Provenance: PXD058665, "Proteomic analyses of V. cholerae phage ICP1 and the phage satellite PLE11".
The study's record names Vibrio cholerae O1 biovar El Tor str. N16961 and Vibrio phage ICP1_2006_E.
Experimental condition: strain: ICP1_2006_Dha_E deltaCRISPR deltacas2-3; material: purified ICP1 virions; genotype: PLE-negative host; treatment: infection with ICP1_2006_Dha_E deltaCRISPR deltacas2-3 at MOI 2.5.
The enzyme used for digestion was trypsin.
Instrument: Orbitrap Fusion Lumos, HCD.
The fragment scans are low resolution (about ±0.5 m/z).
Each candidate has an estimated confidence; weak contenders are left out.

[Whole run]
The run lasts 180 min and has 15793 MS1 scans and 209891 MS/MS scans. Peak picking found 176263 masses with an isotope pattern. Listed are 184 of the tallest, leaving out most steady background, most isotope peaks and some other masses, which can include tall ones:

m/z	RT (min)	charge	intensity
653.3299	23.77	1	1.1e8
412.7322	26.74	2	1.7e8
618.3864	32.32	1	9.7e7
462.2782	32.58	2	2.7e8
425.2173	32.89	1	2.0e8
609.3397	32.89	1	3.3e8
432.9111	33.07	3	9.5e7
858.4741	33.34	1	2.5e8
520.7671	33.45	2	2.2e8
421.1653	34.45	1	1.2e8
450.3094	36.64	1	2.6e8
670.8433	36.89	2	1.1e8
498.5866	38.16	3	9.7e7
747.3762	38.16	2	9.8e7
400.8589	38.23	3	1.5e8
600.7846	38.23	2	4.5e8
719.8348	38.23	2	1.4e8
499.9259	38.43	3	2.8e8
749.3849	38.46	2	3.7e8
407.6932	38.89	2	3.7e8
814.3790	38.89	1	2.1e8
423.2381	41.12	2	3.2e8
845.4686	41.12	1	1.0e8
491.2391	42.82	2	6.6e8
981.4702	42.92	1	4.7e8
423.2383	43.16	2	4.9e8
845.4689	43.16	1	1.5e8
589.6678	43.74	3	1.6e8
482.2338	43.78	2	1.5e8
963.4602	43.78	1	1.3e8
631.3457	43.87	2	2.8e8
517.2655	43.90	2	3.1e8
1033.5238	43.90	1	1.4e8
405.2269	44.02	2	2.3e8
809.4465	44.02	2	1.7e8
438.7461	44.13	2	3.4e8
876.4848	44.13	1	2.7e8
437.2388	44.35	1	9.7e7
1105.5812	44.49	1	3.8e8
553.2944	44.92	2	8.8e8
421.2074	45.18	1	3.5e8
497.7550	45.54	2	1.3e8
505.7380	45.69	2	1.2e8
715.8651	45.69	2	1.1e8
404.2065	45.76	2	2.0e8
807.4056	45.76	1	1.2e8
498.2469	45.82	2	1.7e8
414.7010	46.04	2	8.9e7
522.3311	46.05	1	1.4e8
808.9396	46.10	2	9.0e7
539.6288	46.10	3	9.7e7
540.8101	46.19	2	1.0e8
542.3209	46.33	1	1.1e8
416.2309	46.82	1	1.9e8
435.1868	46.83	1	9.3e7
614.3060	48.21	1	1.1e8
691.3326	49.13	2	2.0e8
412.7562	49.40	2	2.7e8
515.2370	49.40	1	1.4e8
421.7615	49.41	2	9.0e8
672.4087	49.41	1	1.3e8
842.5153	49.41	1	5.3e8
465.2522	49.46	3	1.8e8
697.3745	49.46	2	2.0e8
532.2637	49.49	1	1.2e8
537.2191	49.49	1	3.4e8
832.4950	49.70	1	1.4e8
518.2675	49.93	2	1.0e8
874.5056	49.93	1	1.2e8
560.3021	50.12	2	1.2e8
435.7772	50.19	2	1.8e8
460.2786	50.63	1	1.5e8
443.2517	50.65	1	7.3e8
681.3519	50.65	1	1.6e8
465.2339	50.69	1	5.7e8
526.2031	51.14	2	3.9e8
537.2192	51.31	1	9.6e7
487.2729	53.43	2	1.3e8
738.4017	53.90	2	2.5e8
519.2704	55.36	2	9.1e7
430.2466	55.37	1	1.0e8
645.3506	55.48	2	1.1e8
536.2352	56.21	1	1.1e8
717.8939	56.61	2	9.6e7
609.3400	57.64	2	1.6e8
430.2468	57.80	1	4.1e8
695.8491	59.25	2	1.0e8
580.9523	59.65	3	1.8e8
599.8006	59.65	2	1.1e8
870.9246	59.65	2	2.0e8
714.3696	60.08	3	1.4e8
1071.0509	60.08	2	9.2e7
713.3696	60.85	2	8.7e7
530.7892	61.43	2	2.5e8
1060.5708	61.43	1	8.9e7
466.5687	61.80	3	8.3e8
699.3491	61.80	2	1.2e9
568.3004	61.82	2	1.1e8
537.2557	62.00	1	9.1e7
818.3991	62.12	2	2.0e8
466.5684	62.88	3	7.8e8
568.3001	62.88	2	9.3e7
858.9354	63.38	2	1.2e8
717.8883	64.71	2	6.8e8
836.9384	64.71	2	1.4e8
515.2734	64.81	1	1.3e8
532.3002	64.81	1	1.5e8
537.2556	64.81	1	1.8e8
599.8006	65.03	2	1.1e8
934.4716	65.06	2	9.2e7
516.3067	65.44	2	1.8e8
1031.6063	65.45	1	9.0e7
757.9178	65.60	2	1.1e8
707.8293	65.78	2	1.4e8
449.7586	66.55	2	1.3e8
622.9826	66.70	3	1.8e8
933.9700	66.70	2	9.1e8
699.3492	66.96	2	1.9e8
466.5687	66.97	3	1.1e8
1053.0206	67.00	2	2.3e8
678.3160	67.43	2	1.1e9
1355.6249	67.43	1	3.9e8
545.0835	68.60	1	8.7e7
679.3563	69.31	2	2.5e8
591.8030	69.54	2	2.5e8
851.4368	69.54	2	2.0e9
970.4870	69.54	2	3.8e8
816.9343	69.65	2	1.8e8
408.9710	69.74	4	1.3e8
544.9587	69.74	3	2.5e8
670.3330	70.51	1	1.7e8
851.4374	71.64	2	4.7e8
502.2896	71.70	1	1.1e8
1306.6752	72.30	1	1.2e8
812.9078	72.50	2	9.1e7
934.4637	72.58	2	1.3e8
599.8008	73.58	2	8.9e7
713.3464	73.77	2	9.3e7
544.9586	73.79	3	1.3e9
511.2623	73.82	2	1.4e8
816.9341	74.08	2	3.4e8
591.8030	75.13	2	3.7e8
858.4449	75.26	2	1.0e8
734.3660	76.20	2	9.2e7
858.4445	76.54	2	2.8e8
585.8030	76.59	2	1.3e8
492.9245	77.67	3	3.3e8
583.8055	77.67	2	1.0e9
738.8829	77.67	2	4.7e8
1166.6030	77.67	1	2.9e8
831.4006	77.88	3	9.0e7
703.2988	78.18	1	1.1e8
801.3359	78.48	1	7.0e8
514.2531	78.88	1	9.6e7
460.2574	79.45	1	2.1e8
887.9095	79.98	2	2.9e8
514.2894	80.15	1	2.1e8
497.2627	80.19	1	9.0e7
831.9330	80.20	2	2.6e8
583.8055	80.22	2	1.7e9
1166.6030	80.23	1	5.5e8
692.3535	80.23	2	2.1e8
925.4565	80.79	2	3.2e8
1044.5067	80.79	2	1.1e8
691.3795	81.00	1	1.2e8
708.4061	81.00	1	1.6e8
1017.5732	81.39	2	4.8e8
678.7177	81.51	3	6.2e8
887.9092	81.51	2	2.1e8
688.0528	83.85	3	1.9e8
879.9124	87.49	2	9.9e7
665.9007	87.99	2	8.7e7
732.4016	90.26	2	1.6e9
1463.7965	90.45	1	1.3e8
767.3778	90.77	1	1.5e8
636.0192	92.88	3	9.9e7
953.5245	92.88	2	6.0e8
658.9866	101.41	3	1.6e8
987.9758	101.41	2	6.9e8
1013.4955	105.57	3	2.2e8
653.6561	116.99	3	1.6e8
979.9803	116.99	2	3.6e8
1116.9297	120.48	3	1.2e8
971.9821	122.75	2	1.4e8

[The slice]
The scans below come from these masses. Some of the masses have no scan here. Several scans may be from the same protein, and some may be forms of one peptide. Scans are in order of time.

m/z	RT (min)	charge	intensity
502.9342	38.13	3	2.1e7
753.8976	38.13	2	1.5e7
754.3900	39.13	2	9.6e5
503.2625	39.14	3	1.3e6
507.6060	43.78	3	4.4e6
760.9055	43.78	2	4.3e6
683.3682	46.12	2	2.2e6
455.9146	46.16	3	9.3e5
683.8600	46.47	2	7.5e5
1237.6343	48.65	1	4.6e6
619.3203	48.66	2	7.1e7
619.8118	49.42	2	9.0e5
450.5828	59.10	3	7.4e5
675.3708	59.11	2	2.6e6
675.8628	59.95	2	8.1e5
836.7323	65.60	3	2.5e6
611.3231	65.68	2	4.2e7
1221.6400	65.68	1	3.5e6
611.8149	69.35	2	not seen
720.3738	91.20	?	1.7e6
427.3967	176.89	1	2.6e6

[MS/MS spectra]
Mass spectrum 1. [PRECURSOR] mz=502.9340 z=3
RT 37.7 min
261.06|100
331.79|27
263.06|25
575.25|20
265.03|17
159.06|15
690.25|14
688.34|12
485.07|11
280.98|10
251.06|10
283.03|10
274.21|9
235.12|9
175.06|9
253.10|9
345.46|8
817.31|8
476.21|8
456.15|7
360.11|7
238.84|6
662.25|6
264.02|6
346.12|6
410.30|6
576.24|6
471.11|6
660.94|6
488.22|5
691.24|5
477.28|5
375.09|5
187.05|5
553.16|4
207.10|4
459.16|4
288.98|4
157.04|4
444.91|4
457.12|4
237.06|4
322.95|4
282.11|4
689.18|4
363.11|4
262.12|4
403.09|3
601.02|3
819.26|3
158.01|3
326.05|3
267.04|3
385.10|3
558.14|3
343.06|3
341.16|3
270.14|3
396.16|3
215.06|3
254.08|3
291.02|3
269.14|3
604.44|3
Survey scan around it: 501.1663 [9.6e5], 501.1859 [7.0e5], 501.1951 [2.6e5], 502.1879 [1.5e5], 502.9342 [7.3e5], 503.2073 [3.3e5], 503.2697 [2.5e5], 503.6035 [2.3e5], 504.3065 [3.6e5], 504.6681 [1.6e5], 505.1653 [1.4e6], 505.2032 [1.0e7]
Assigned peaks: y5 (575.25), a2 (159.06), b6 (690.25), y6 (688.34), b3-NH3 (283.03), y1 (175.06), y7 (817.31), b4 (456.15), y3 (360.11), y5 13C (576.24), y4-NH3 (471.11), y4 (488.22), b6 13C (691.24), b2 (187.05), b5 (553.16), y1-H2O (157.04), y6 13C (689.18), b7 (819.26), y3-NH3 (343.06)
Top hit: DALRPHELSQGQR, 0.99
Source protein: Uncharacterized protein ORF127 (ORF127, F1D1F0, Vibrio phage ICP1)

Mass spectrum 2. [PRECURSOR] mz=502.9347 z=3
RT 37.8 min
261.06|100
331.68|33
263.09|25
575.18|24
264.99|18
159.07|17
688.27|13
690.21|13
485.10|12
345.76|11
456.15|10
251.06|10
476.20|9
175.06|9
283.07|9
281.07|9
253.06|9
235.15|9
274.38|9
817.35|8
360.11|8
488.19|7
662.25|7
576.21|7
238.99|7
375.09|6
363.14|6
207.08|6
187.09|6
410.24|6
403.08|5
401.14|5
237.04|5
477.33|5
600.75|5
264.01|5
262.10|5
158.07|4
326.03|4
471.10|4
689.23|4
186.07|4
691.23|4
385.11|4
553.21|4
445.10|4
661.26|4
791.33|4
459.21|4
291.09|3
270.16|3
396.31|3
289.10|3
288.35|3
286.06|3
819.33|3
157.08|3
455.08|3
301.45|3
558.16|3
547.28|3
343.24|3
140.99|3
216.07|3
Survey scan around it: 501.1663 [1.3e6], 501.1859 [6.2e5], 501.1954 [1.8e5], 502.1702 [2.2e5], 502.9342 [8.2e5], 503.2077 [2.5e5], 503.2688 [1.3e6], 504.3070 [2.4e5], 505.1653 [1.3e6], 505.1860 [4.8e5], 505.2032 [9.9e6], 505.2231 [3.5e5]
The same precursor as scan 1 and at about the same time. Shared peaks include scan 1's b6, b7, y1, y3, y4, y5, y6 and y7.
Assigned peaks: y5 (575.18), a2 (159.07), y6 (688.27), b6 (690.21), b6++ (345.76), b4 (456.15), y1 (175.06), b3-NH3 (283.07), y7 (817.35), y3 (360.11), y4 (488.19), y5 13C (576.21), b2 (187.09), b7++ (410.24), y4-NH3 (471.10), y6 13C (689.23), b6 13C (691.23), b5 (553.21), y2-NH3 (286.06), b7 (819.33), y5-NH3 (558.16)
Top hit: DALRPHELSQGQR, 0.99
Source protein: Uncharacterized protein ORF127 (ORF127, F1D1F0, Vibrio phage ICP1)

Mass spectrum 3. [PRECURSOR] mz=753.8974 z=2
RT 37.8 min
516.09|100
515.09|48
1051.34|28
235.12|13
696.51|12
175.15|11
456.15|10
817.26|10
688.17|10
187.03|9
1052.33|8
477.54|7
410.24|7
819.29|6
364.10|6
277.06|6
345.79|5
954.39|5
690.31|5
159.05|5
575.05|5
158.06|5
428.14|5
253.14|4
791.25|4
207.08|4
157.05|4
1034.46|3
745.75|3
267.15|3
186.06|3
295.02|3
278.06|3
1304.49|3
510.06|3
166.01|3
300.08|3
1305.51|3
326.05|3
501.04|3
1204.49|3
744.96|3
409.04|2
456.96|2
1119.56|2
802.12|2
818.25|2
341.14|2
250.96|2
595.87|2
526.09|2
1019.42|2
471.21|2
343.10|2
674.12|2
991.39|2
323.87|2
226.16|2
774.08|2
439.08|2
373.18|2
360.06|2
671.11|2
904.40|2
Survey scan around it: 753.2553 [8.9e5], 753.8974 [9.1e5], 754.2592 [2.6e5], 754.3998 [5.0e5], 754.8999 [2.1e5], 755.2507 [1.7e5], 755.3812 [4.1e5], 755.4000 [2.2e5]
Same neutral mass as scan 1, in a different charge state and at about the same time. The peaks in common include that scan's b4, b6, b7, y1, y3, y5, y6 and y7.
Assigned peaks: y9 (1051.34), y12++ (696.51), y1 (175.15), b4 (456.15), y7 (817.26), y6 (688.17), b2 (187.03), y9 13C (1052.33), b7 (819.29), y8 (954.39), b6 (690.31), a2 (159.05), y5 (575.05), y1-NH3 (158.06), a4 (428.14), y1-H2O (157.05), y9-NH3 (1034.46), b3 (300.08), b11 (1204.49), p-H2O++ (744.96), b4 13C (456.96), a10 (1119.56), y7 13C (818.25), b9 (1019.42), b4-NH3 (439.08), y3 (360.06)
Top hit: DALRPHELSQGQR, 0.99
Source protein: Uncharacterized protein ORF127 (ORF127, F1D1F0, Vibrio phage ICP1)

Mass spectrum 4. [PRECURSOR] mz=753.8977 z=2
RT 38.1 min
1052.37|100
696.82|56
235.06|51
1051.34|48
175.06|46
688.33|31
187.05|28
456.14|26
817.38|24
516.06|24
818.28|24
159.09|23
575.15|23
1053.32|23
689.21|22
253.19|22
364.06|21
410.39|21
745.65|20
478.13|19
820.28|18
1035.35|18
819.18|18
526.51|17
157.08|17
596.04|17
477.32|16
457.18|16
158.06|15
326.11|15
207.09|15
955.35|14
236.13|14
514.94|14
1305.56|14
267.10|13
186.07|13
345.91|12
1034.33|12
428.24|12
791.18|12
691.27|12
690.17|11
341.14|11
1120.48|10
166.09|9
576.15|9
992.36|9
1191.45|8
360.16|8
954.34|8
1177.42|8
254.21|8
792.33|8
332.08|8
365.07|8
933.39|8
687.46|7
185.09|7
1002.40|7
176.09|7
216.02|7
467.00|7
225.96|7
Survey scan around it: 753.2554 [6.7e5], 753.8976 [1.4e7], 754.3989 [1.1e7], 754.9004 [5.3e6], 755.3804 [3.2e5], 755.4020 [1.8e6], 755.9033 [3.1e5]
Same precursor as scan 3 and at about the same time. Recurring here: that scan's y1, y3, y5, y6, y7, y8, y9 and y12++.
Assigned peaks: y12++ (696.82), y9 (1051.34), y1 (175.06), y6 (688.33), b2 (187.05), b4 (456.14), y7 (817.38), a2 (159.09), y5 (575.15), y1-H2O (157.08), a4 (428.24), y5 13C (576.15), y3 (360.16), y8 (954.34), y12-H2O++ (687.46), b9-NH3 (1002.40)
Top hit: DALRPHELSQGQR, 0.99
Source protein: Uncharacterized protein ORF127 (ORF127, F1D1F0, Vibrio phage ICP1)

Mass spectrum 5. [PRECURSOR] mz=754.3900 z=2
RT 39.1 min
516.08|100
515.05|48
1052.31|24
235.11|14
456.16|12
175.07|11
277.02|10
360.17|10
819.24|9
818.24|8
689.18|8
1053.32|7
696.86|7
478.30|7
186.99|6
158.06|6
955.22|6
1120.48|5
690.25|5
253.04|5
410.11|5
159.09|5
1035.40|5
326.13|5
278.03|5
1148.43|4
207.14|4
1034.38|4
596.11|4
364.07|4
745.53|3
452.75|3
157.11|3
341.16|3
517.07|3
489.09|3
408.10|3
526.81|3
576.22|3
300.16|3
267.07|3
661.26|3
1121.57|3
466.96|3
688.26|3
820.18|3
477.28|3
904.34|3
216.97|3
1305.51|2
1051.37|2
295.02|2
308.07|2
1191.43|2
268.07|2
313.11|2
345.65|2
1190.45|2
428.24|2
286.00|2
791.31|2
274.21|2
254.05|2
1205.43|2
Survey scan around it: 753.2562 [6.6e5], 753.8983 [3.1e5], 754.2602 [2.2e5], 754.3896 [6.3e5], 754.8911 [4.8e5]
Against scan 2, the neutral mass is about 0.98 Da heavier. The peaks in common include that scan's b2, b4, b6, b7, y1 and y3.
Assigned peaks: y9 (1052.31), b4 (456.16), y1 (175.07), y3 (360.17), b7 (819.24), y7 (818.24), y6 (689.18), y9 13C (1053.32), y12++ (696.86), y8++ (478.30), b2 (186.99), y1-NH3 (158.06), a10 (1120.48), b6 (690.25), y9-NH3 (1035.40), b10 (1148.43), y9-H2O (1034.38), y4 (489.09), y9++ (526.81), y5 (576.22), b3 (300.16), y11++ (661.26), b7 13C (820.18), a8 (904.34), a12 (1305.51), y10-NH3 (1191.43), y10-H2O (1190.45), y2-NH3 (286.00), a7 (791.31), b11 (1205.43)
Top hit: DALRPHELSQ[Deamidated]GQR, 0.98
Source protein: Uncharacterized protein ORF127 (ORF127, F1D1F0, Vibrio phage ICP1)

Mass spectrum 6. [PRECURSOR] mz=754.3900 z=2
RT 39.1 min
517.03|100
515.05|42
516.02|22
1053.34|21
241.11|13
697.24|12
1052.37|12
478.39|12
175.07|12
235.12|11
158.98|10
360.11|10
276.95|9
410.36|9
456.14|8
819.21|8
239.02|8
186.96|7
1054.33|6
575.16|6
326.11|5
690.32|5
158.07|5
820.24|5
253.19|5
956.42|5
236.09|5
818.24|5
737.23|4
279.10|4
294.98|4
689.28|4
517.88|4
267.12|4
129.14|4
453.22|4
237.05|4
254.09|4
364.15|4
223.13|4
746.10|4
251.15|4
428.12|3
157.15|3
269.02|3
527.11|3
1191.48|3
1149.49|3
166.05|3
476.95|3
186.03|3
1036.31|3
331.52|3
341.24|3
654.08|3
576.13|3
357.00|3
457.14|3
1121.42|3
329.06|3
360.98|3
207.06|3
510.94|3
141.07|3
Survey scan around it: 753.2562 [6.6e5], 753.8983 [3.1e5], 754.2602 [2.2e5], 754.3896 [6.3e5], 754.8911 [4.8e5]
The same precursor as scan 5 and at about the same time. The peaks in common include scan 5's y1, y3, y5, y6, y7, y8++, y9 and y12++.
Assigned peaks: y12++ (697.24), y9 (1052.37), y8++ (478.39), y1 (175.07), a2 (158.98), y3 (360.11), b7++ (410.36), b4 (456.14), b7 (819.21), b2 (186.96), b6 (690.32), y1-NH3 (158.07), b7 13C (820.24), y7 (818.24), y6 (689.28), a4 (428.12), y10-NH3 (1191.48), y5 (576.13), b4 13C (457.14), y3 13C (360.98)
Top hit: DALRPHELSQ[Deamidated]GQR, 0.70 or DALRPHELSQGQ[Deamidated]R, 0.25
The fragments leave the site open.
Source protein: Uncharacterized protein ORF127 (ORF127, F1D1F0, Vibrio phage ICP1)

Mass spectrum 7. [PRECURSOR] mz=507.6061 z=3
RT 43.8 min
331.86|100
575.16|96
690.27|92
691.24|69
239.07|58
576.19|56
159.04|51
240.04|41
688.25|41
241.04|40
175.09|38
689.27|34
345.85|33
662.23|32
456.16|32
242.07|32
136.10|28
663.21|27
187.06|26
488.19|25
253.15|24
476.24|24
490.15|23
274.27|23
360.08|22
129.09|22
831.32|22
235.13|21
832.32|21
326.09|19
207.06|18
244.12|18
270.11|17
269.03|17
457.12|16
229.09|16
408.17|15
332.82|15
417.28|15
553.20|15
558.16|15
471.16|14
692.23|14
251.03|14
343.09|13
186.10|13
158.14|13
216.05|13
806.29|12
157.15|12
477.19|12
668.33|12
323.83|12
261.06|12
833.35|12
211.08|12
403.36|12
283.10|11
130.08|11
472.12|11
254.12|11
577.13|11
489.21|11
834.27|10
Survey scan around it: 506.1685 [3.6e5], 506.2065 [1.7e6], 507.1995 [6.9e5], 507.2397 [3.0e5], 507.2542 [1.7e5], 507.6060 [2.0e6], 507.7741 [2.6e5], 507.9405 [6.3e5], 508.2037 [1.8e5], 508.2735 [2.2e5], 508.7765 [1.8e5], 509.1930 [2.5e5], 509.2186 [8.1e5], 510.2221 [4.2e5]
Compared with scan 2, this peptide measures about 14.01 Da heavier. Recurring here: scan 2's b5, b6, b6++, y1, y3, y4, y5 and y6. Moved by the same mass, divided by the ion's charge: scan 2's b7++ to 417.28, y7 to 831.32.
Assigned peaks: y5 (575.16), b6 (690.27), a2 (159.04), y6 (688.25), y1 (175.09), b6++ (345.85), b4 (456.16), b2 (187.06), y4 (488.19), y3 (360.08), y7 (831.32), b7++ (417.28), b5 (553.20), y5-NH3 (558.16), y4-NH3 (471.16), y3-NH3 (343.09), y11++ (668.33), y4 13C (489.21)
Top hit: DALRPHE[Methyl]LSQGQR, 0.90
Source protein: Uncharacterized protein ORF127 (ORF127, F1D1F0, Vibrio phage ICP1)

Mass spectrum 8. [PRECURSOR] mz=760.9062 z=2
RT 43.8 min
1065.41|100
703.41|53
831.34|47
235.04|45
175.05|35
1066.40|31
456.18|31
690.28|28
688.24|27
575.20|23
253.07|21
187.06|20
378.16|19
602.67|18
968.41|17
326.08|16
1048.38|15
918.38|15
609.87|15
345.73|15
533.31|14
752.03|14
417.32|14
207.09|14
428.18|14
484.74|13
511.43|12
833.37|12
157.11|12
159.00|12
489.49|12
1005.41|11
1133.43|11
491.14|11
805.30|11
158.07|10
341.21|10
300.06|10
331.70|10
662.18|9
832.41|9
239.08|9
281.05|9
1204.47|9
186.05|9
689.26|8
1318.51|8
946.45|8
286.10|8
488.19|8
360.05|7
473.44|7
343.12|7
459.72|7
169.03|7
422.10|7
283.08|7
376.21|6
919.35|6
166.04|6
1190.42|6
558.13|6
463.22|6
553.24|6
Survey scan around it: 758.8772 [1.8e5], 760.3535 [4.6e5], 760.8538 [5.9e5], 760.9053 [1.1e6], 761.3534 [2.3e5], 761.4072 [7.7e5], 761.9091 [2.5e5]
The same neutral mass as scan 7, at another charge and at about the same time. Recurring here: scan 7's b6++, b7++, y1, y3, y4, y5, y6 and y7.
Assigned peaks: y9 (1065.41), y12++ (703.41), y7 (831.34), y1 (175.05), y9 13C (1066.40), b4 (456.18), b6 (690.28), y6 (688.24), y5 (575.20), b2 (187.06), y8 (968.41), b11++ (609.87), b6++ (345.73), y9++ (533.31), p-H2O++ (752.03), b7++ (417.32), a4 (428.18), y8++ (484.74), b7 (833.37), y1-H2O (157.11), a2 (159.00), a7 (805.30), b3 (300.06), y7 13C (832.41), y6 13C (689.26), b8 (946.45), y2-NH3 (286.10), y4 (488.19), y3 (360.05), y3-NH3 (343.12), b2-H2O (169.03), b3-NH3 (283.08), y5-NH3 (558.13), b5 (553.24)
Top hit: DALRPHE[Methyl]LSQGQR, 0.90
Source protein: Uncharacterized protein ORF127 (ORF127, F1D1F0, Vibrio phage ICP1)

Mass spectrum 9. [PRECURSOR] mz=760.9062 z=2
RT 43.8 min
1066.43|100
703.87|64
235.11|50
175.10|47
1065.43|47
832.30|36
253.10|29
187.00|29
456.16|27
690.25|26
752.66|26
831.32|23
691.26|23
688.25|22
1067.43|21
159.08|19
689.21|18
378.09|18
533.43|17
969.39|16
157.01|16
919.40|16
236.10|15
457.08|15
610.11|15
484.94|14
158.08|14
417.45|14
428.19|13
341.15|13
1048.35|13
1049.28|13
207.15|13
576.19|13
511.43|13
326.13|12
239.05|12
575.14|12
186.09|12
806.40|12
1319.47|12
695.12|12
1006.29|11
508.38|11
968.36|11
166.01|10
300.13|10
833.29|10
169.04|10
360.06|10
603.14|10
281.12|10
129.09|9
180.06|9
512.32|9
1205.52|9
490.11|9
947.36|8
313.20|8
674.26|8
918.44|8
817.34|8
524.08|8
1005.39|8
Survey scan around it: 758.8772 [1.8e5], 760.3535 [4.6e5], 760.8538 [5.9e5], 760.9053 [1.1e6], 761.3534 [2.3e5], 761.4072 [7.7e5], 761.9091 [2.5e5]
The same precursor as scan 8 and at about the same time. Shared peaks include that scan's y5, y6, y7, y8, y8++, y9, y9++ and y12++.
Assigned peaks: y12++ (703.87), y1 (175.10), y9 (1065.43), b2 (187.00), b4 (456.16), b6 (690.25), y7 (831.32), y6 (688.25), a2 (159.08), y9++ (533.43), y1-H2O (157.01), y8++ (484.94), a4 (428.19), y5 (575.14), y8 (968.36), b3 (300.13), b2-H2O (169.04), y3 (360.06), a8 (918.44), a9 (1005.39)
Top hit: DALRPHE[Methyl]LSQGQR, 0.90
Source protein: Uncharacterized protein ORF127 (ORF127, F1D1F0, Vibrio phage ICP1)

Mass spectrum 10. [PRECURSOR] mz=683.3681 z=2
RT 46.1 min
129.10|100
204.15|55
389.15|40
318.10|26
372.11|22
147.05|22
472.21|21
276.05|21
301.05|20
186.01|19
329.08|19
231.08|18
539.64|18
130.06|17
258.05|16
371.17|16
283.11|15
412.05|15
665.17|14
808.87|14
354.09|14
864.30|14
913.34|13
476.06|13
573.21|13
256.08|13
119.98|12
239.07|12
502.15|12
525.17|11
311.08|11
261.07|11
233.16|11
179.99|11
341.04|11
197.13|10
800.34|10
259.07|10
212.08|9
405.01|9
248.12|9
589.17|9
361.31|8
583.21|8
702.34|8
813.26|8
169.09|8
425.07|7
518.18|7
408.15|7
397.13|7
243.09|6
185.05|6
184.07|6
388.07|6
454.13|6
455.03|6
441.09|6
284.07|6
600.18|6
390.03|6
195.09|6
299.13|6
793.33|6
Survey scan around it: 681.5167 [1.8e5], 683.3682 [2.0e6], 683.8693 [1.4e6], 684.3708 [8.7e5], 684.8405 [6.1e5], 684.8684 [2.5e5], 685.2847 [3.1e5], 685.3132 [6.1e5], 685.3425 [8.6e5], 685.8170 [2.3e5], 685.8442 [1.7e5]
Assigned peaks: y1-H2O (129.10), y2 (204.15), y4 or b3 (389.15), y3 (318.10), b3-NH3 or y4-NH3 (372.11), y1 (147.05), b2 (276.05), y3-NH3 (301.05), y2-H2O (186.01), b2-H2O (258.05), b3-H2O (371.17), b7 (864.30), y6 (573.21), imm. F (119.98), y5 (502.15), a2 (248.12), y7 (702.34), y8-NH3 (813.26), b4-H2O (518.18), b6++ (397.13), b6 (793.33)
Top hit: KFLM[Oxidation]QEAIANGK, 0.99
Source protein: Uncharacterized protein ORF127 (ORF127, F1D1F0, Vibrio phage ICP1)

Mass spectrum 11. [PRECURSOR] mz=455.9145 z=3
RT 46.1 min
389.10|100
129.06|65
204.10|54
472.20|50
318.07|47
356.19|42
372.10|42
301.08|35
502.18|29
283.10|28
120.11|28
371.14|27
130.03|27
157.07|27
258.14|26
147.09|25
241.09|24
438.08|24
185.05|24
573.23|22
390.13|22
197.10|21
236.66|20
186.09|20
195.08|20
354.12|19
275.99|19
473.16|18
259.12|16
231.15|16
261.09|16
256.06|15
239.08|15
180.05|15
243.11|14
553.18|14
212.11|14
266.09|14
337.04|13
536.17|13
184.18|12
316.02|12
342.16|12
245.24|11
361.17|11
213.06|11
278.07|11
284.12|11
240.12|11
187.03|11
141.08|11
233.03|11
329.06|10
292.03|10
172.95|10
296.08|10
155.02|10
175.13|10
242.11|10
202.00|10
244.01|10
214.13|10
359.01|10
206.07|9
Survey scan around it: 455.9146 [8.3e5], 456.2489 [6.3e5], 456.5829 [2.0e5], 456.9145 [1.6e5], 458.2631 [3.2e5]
Same neutral mass as scan 10, in a different charge state and at about the same time. Recurring here: that scan's b2, y1, y2, y3, y5 and y6.
Assigned peaks: y4 (389.10), y1-H2O (129.06), y2 (204.10), y3 (318.07), b3-NH3 or y4-NH3 (372.10), y3-NH3 (301.08), y5 (502.18), b3-H2O or y4-H2O (371.14), y1 (147.09), y6 (573.23), y4 13C (390.13), b2 (275.99), b4 (536.17), a3 (361.17)
Top hit: KFLM[Oxidation]QEAIANGK, 0.99
Source protein: Uncharacterized protein ORF127 (ORF127, F1D1F0, Vibrio phage ICP1)

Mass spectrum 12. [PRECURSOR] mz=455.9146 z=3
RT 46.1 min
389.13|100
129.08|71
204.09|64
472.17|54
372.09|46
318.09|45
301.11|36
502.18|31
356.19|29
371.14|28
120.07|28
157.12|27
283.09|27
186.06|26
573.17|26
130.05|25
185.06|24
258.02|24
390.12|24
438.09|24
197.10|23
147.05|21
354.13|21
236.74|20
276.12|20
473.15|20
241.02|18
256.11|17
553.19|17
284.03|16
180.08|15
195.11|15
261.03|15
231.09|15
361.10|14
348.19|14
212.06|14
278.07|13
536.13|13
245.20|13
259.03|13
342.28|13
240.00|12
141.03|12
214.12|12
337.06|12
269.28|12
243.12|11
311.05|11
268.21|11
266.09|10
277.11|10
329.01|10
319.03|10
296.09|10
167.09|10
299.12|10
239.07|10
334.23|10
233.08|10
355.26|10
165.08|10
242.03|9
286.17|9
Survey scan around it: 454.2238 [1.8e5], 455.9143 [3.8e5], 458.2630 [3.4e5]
The same precursor as scan 11 and at about the same time. Recurring here: scan 11's b2, b4, y1, y2, y3 and y5.
Assigned peaks: y4 or b3 (389.13), y1-H2O (129.08), y2 (204.09), y4-NH3 or b3-NH3 (372.09), y3 (318.09), y3-NH3 (301.11), y5 (502.18), b3-H2O or y4-H2O (371.14), imm. F (120.07), y1 (147.05), b2 (276.12), b4 (536.13)
Top hit: KFLM[Oxidation]QEAIANGK, 0.99
Source protein: Uncharacterized protein ORF127 (ORF127, F1D1F0, Vibrio phage ICP1)

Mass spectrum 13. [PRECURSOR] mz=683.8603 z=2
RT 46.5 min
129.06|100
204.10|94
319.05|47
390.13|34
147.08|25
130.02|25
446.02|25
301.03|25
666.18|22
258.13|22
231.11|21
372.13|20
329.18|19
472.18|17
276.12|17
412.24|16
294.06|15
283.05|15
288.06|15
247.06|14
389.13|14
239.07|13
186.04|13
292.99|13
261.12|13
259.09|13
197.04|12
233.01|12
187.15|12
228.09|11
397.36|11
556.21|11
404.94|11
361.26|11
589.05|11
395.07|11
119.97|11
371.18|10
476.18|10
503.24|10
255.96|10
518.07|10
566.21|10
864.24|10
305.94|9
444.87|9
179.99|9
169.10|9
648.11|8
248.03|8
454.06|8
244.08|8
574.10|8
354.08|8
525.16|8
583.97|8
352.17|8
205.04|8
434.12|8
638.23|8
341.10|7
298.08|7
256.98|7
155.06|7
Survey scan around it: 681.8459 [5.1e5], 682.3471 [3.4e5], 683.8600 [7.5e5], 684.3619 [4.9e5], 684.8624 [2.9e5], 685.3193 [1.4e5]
Against scan 12, the neutral mass is about 0.98 Da heavier. Shared peaks include scan 12's b2, y1 and y2.
Assigned peaks: y1-H2O (129.06), y2 (204.10), y3 (319.05), y4 (390.13), y1 (147.08), b2-H2O (258.13), b3-NH3 or y4-H2O (372.13), b2 (276.12), b3 (389.13), y2-H2O (186.04), a3 (361.26), imm. F (119.97), b3-H2O (371.18), y5 (503.24), y7++ (352.17)
Top hit: KFLM[Oxidation]QEAIAN[Deamidated]GK, 0.99
Source protein: Uncharacterized protein ORF127 (ORF127, F1D1F0, Vibrio phage ICP1)

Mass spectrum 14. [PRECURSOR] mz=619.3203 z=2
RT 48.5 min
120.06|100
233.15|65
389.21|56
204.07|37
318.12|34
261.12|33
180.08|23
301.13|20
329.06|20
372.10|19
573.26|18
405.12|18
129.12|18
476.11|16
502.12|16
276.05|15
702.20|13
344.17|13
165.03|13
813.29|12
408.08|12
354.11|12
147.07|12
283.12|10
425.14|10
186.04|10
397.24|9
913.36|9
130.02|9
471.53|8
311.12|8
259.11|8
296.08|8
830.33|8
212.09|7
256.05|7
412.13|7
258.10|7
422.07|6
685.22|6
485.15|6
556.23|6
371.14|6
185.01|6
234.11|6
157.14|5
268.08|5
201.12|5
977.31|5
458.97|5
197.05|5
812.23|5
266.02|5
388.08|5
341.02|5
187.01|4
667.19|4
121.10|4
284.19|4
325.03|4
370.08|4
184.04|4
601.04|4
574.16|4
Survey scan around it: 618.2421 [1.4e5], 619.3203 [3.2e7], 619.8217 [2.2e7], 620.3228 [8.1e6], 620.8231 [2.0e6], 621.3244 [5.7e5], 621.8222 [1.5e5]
Against scan 10, this peptide measures about 128.10 Da lighter. Recurring here: scan 10's y1, y2, y3, y5, y6 and y7.
Assigned peaks: a2 (233.15), y4 (389.21), y2 (204.07), y3 (318.12), b2 (261.12), y3-NH3 (301.13), y4-NH3 (372.10), y6 (573.26), y1-H2O (129.12), y5 (502.12), y7 (702.20), y8-NH3 (813.29), b3 (408.08), y1 (147.07), y2-H2O (186.04), y8 (830.33), y7-NH3 (685.22), y5-NH3 (485.15), y6-NH3 (556.23), y4-H2O (371.14), y6 13C (574.16)
Top hit: FLM[Oxidation]QEAIANGK, 0.99
Source protein: Uncharacterized protein ORF127 (ORF127, F1D1F0, Vibrio phage ICP1)

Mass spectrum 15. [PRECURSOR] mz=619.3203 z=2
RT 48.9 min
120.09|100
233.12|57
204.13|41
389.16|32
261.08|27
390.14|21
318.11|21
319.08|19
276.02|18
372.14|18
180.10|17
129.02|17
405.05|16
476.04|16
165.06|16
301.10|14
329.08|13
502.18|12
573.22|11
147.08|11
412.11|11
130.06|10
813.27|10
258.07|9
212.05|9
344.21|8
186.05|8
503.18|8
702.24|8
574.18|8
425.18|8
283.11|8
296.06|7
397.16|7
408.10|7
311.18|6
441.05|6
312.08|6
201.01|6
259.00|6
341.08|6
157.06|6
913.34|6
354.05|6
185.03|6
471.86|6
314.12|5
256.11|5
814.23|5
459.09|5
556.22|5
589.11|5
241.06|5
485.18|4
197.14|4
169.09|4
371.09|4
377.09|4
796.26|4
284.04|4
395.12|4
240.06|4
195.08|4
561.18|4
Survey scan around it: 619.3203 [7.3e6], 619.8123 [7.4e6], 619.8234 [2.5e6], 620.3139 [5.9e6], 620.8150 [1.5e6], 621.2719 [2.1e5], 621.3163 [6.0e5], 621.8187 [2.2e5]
Same precursor as scan 14 and at about the same time. The peaks in common include scan 14's b3, y1, y2, y3, y4, y5, y6 and y7.
Assigned peaks: a2 (233.12), y2 (204.13), y4 (389.16), b2 (261.08), y3 (318.11), y4-NH3 (372.14), y1-H2O (129.02), y3-NH3 (301.10), y5 (502.18), y6 (573.22), y1 (147.08), y8-NH3 (813.27), y2-H2O (186.05), y7 (702.24), b3 (408.10), y8-NH3 13C (814.23), y6-NH3 (556.22), y5-NH3 (485.18), y4-H2O (371.09)
Top hit: FLM[Oxidation]QEAIANGK, 0.99
Source protein: Uncharacterized protein ORF127 (ORF127, F1D1F0, Vibrio phage ICP1)

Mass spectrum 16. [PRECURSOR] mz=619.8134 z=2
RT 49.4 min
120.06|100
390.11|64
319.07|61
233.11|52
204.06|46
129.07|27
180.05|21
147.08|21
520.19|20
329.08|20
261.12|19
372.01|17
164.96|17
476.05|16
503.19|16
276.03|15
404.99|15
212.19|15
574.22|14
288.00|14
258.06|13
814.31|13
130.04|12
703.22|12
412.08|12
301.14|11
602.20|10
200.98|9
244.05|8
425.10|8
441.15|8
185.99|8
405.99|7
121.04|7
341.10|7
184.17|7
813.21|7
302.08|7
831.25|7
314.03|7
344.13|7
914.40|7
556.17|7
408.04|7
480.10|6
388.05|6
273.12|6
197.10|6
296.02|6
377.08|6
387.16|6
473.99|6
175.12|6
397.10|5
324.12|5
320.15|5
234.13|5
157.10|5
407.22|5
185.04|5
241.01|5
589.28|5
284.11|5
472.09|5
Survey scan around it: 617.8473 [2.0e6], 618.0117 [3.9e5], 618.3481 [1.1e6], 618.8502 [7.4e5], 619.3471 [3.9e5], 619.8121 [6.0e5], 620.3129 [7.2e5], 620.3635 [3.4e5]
Compared with scan 14, this peptide measures about 0.99 Da heavier. Recurring here: that scan's b2, b3, y1 and y2.
Assigned peaks: y4 (390.11), y3 (319.07), a2 (233.11), y2 (204.06), y1-H2O (129.07), y1 (147.08), b2 (261.12), y5 (503.19), y6 (574.22), y8-NH3 (814.31), y7 (703.22), y3-H2O (301.14), y2-H2O (185.99), b3 (408.04)
Top hit: FLM[Oxidation]QEAIAN[Deamidated]GK, 0.99
Source protein: Uncharacterized protein ORF127 (ORF127, F1D1F0, Vibrio phage ICP1)

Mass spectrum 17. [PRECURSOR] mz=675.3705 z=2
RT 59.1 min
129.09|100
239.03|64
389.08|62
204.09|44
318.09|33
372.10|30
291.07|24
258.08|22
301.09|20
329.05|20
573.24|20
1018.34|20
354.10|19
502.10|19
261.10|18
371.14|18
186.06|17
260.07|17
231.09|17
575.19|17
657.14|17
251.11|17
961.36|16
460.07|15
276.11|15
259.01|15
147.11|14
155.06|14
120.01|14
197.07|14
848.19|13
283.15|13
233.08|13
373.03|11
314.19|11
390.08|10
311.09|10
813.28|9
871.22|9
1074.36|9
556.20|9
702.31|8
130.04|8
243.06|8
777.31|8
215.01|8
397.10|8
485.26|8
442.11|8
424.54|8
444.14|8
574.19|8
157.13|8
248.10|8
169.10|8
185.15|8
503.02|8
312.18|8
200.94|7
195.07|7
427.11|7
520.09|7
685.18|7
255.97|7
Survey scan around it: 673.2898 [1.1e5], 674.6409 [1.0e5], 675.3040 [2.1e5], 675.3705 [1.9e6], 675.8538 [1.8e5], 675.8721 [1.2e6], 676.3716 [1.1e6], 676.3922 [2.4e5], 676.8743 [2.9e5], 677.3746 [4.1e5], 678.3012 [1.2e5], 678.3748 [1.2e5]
Relative to scan 10, this peptide measures about 16.00 Da lighter. Recurring here: scan 10's b2, y1, y2, y3, y6 and y7. Moved by the same mass: that scan's b6 to 777.31, b7 to 848.19.
Assigned peaks: y1-H2O (129.09), y4 (389.08), y2 (204.09), y3 (318.09), b3-NH3 or y4-NH3 (372.10), b2-H2O (258.08), y3-NH3 (301.09), y6 (573.24), y5 or b4-H2O (502.10), b3-H2O or y4-H2O (371.14), y2-H2O (186.06), y9 (961.36), b2 (276.11), y1 (147.11), imm. F (120.01), b7 (848.19), y4 13C (390.08), y8-NH3 (813.28), y10 (1074.36), y6-NH3 (556.20), y7 (702.31), b6 (777.31), y6 13C (574.19), a2 (248.10), b4 (520.09), y7-NH3 (685.18)
Top hit: KFLMQEAIANGK, 0.99
Source protein: Uncharacterized protein ORF127 (ORF127, F1D1F0, Vibrio phage ICP1)

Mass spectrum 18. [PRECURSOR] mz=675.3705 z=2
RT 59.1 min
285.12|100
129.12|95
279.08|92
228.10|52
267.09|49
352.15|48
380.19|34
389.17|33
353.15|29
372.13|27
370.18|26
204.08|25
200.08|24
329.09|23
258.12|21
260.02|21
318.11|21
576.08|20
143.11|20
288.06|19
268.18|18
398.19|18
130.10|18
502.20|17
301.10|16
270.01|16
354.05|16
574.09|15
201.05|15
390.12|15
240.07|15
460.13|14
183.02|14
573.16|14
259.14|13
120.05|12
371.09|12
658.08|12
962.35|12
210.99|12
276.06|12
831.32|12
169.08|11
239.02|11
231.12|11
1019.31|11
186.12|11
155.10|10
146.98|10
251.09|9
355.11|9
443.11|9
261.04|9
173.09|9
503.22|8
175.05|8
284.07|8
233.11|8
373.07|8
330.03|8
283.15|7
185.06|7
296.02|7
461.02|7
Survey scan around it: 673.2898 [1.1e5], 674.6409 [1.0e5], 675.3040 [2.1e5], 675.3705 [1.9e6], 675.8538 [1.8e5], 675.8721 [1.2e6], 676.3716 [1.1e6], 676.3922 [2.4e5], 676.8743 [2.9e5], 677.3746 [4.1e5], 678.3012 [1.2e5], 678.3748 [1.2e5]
The same precursor as scan 17 and at about the same time. The peaks in common include that scan's b2, y1, y2, y3 and y6.
Assigned peaks: y1-H2O (129.12), y7++ (352.15), y4 or b3 (389.17), b3-NH3 or y4-NH3 (372.13), y2 (204.08), b2-H2O (258.12), y3 (318.11), y5 or b4-H2O (502.20), y3-NH3 (301.10), y6 (573.16), imm. F (120.05), b2 (276.06), b7-NH3 (831.32), y1 (146.98)
Top hit: KFLMQEAIANGK, 0.99
Source protein: Uncharacterized protein ORF127 (ORF127, F1D1F0, Vibrio phage ICP1)

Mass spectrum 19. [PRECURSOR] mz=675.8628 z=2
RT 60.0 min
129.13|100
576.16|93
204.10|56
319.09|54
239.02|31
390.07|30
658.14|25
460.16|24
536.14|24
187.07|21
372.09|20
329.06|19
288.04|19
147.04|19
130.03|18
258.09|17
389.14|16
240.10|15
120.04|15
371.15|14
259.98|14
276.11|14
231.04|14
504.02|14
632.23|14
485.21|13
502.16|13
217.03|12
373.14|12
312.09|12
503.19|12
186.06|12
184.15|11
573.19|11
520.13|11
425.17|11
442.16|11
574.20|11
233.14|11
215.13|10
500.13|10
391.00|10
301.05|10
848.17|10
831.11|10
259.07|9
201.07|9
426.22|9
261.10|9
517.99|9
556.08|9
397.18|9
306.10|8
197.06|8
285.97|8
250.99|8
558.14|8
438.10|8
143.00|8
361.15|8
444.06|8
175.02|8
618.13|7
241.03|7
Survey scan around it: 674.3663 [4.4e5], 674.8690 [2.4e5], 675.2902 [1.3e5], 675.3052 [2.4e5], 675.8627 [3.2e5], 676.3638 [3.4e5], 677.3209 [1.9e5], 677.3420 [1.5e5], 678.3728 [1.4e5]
Compared with scan 17, this peptide measures about 0.98 Da heavier. Shared peaks include scan 17's b2, b4, y1 and y2.
Assigned peaks: y1-H2O (129.13), y2 (204.10), y3 (319.09), y4 (390.07), y2-NH3 (187.07), y4-H2O or b3-NH3 (372.09), y1 (147.04), b2-H2O (258.09), b3 (389.14), imm. F (120.04), b3-H2O (371.15), b2 (276.11), y5-H2O (485.21), b4-H2O (502.16), y5 or b4-NH3 (503.19), y2-H2O (186.06), b4 (520.13), y4 13C (391.00), y3-H2O (301.05), a3 (361.15)
Top hit: KFLMQEAIAN[Deamidated]GK, 0.98
Source protein: Uncharacterized protein ORF127 (ORF127, F1D1F0, Vibrio phage ICP1)

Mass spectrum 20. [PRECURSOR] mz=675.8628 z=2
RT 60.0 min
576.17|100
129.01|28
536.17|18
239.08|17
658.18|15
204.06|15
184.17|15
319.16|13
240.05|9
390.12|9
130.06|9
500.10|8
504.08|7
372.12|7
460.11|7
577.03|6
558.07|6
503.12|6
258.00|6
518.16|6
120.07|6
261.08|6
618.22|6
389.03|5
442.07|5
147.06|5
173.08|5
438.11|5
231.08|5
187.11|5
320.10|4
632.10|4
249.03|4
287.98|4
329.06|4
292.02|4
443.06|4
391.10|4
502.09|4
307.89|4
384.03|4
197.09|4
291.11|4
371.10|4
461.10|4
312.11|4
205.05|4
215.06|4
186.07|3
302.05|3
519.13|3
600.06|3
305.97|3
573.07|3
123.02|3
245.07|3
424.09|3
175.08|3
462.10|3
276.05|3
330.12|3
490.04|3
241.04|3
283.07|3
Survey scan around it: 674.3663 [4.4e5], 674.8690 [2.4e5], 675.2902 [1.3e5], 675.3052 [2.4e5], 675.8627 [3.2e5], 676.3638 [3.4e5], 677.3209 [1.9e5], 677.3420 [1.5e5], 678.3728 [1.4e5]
Same precursor as scan 19 and at about the same time. Recurring here: scan 19's b2, y1, y2, y3 and y4.
Assigned peaks: y1-H2O (129.01), y2 (204.06), y3 (319.16), y4 (390.12), b2-H2O (258.00), imm. F (120.07), y1 (147.06), b3-H2O (371.10), b2 (276.05)
Top hit: KFLMQEAIAN[Deamidated]GK, 0.98
Source protein: Uncharacterized protein ORF127 (ORF127, F1D1F0, Vibrio phage ICP1)

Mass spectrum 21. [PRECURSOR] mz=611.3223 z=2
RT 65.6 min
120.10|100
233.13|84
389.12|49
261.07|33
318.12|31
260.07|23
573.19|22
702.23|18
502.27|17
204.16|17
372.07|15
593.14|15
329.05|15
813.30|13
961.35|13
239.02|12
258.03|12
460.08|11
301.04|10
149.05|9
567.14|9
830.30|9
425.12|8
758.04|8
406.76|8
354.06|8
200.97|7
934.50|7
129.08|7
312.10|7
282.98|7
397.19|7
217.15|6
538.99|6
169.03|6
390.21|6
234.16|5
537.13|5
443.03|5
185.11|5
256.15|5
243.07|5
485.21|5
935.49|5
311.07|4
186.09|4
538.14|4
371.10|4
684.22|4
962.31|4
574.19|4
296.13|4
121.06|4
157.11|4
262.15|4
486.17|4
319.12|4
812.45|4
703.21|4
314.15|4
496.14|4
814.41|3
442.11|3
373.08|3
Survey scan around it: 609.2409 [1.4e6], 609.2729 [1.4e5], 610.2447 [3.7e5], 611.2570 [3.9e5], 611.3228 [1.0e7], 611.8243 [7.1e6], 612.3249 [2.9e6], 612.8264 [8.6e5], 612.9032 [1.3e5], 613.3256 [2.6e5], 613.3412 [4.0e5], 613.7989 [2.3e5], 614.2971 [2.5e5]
Against scan 14, the neutral mass is about 16.00 Da lighter. The peaks in common include that scan's b2, y2, y3, y4, y5, y6 and y8.
Assigned peaks: a2 (233.13), y4 (389.12), b2 (261.07), y3 (318.12), y6 (573.19), y7 or b6-H2O (702.23), y5 (502.27), y2 (204.16), y4-NH3 (372.07), y8-NH3 (813.30), y9 (961.35), y3-NH3 (301.04), y8 (830.30), y1-H2O (129.08), y4 13C (390.21), b2-H2O (243.07), y5-NH3 (485.21), y4-H2O (371.10), y7-H2O (684.22), y9 13C (962.31), y6 13C (574.19), y8-H2O (812.45), y8-NH3 13C (814.41), y4-NH3 13C (373.08)
Top hit: FLMQEAIANGK, 0.99
Source protein: Uncharacterized protein ORF127 (ORF127, F1D1F0, Vibrio phage ICP1)

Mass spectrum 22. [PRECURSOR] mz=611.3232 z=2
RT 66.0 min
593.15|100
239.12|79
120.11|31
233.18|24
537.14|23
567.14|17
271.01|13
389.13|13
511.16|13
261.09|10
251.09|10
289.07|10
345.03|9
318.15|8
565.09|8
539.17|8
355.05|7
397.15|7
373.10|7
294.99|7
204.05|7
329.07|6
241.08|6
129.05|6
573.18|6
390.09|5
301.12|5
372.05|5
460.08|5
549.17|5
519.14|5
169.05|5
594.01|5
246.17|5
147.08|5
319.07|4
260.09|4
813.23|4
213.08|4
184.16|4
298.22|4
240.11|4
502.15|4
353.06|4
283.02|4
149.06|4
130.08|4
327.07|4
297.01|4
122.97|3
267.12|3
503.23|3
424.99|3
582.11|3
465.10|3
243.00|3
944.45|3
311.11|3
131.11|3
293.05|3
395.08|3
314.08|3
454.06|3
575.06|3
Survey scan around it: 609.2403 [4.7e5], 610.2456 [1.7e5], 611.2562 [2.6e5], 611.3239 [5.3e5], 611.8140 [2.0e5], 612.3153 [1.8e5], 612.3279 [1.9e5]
The same precursor as scan 21 and at about the same time. The peaks in common include that scan's b2, y2, y3, y4 and y6.
Assigned peaks: a2 (233.18), y4 (389.13), b2 (261.09), y3 (318.15), y2 (204.05), y1-H2O (129.05), y6 (573.18), y3-NH3 (301.12), y1 (147.08), b2-H2O (243.00), y9-NH3 (944.45)
Top hit: FLMQEAIANGK, 0.99
Source protein: Uncharacterized protein ORF127 (ORF127, F1D1F0, Vibrio phage ICP1)

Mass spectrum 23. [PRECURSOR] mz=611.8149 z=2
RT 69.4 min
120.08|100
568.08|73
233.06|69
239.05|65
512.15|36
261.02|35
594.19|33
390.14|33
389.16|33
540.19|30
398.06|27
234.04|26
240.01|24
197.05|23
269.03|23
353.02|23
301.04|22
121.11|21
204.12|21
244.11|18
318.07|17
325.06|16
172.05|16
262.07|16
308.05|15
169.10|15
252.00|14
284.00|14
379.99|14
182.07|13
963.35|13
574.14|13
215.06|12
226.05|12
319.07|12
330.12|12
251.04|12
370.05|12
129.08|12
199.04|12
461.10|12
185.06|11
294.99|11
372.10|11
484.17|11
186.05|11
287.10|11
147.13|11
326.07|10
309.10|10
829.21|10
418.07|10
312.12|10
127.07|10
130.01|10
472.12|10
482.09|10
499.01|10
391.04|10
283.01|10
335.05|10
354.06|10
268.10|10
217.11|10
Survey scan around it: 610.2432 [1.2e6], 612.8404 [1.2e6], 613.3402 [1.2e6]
Relative to scan 22, the neutral mass is about 0.98 Da heavier. The peaks in common include scan 22's b2, y1 and y2.
Assigned peaks: a2 (233.06), b2 (261.02), y4 (390.14), y3-H2O (301.04), y2 (204.12), y6 (574.14), y1-H2O (129.08), y4-H2O (372.10), y1 (147.13), y4 13C (391.04)
Top hit: FLMQEAIAN[Deamidated]GK, 0.75 or FLMQ[Deamidated]EAIANGK, 0.05
The fragments leave the site open.
Source protein: Uncharacterized protein ORF127 (ORF127, F1D1F0, Vibrio phage ICP1)

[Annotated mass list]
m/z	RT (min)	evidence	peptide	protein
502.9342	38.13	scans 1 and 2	DALRPHELSQGQR	ORF127
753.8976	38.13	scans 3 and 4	DALRPHELSQGQR	ORF127
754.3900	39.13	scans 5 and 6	DALRPHELSQ[Deamidated]GQR	ORF127
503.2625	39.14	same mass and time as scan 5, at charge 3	DALRPHELSQ[Deamidated]GQR	ORF127
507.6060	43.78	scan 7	DALRPHE[Methyl]LSQGQR	ORF127
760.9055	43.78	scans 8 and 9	DALRPHE[Methyl]LSQGQR	ORF127
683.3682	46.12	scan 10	KFLM[Oxidation]QEAIANGK	ORF127
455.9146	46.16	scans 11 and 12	KFLM[Oxidation]QEAIANGK	ORF127
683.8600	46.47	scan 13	KFLM[Oxidation]QEAIAN[Deamidated]GK	ORF127
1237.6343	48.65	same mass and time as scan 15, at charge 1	FLM[Oxidation]QEAIANGK	ORF127
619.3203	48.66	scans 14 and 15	FLM[Oxidation]QEAIANGK	ORF127
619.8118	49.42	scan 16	FLM[Oxidation]QEAIAN[Deamidated]GK	ORF127
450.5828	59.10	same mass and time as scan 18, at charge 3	KFLMQEAIANGK	ORF127
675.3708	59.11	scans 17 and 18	KFLMQEAIANGK	ORF127
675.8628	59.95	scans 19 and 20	KFLMQEAIAN[Deamidated]GK	ORF127
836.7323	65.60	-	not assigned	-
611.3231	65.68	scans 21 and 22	FLMQEAIANGK	ORF127
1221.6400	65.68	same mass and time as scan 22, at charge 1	FLMQEAIANGK	ORF127
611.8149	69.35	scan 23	FLMQEAIAN[Deamidated]GK (site uncertain)	ORF127
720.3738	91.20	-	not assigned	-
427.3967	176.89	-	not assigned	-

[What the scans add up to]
- Scans 1, 2, 3, 4, 5, 6, 7, 8, 9, 10, 11, 12, 13, 14, 15, 16, 17, 18, 19, 20, 21, 22 and 23: 3 peptides of Uncharacterized protein ORF127 (ORF127, F1D1F0, Vibrio phage ICP1). These scans cover residues 48-60 and 81-92 of its 508 residues.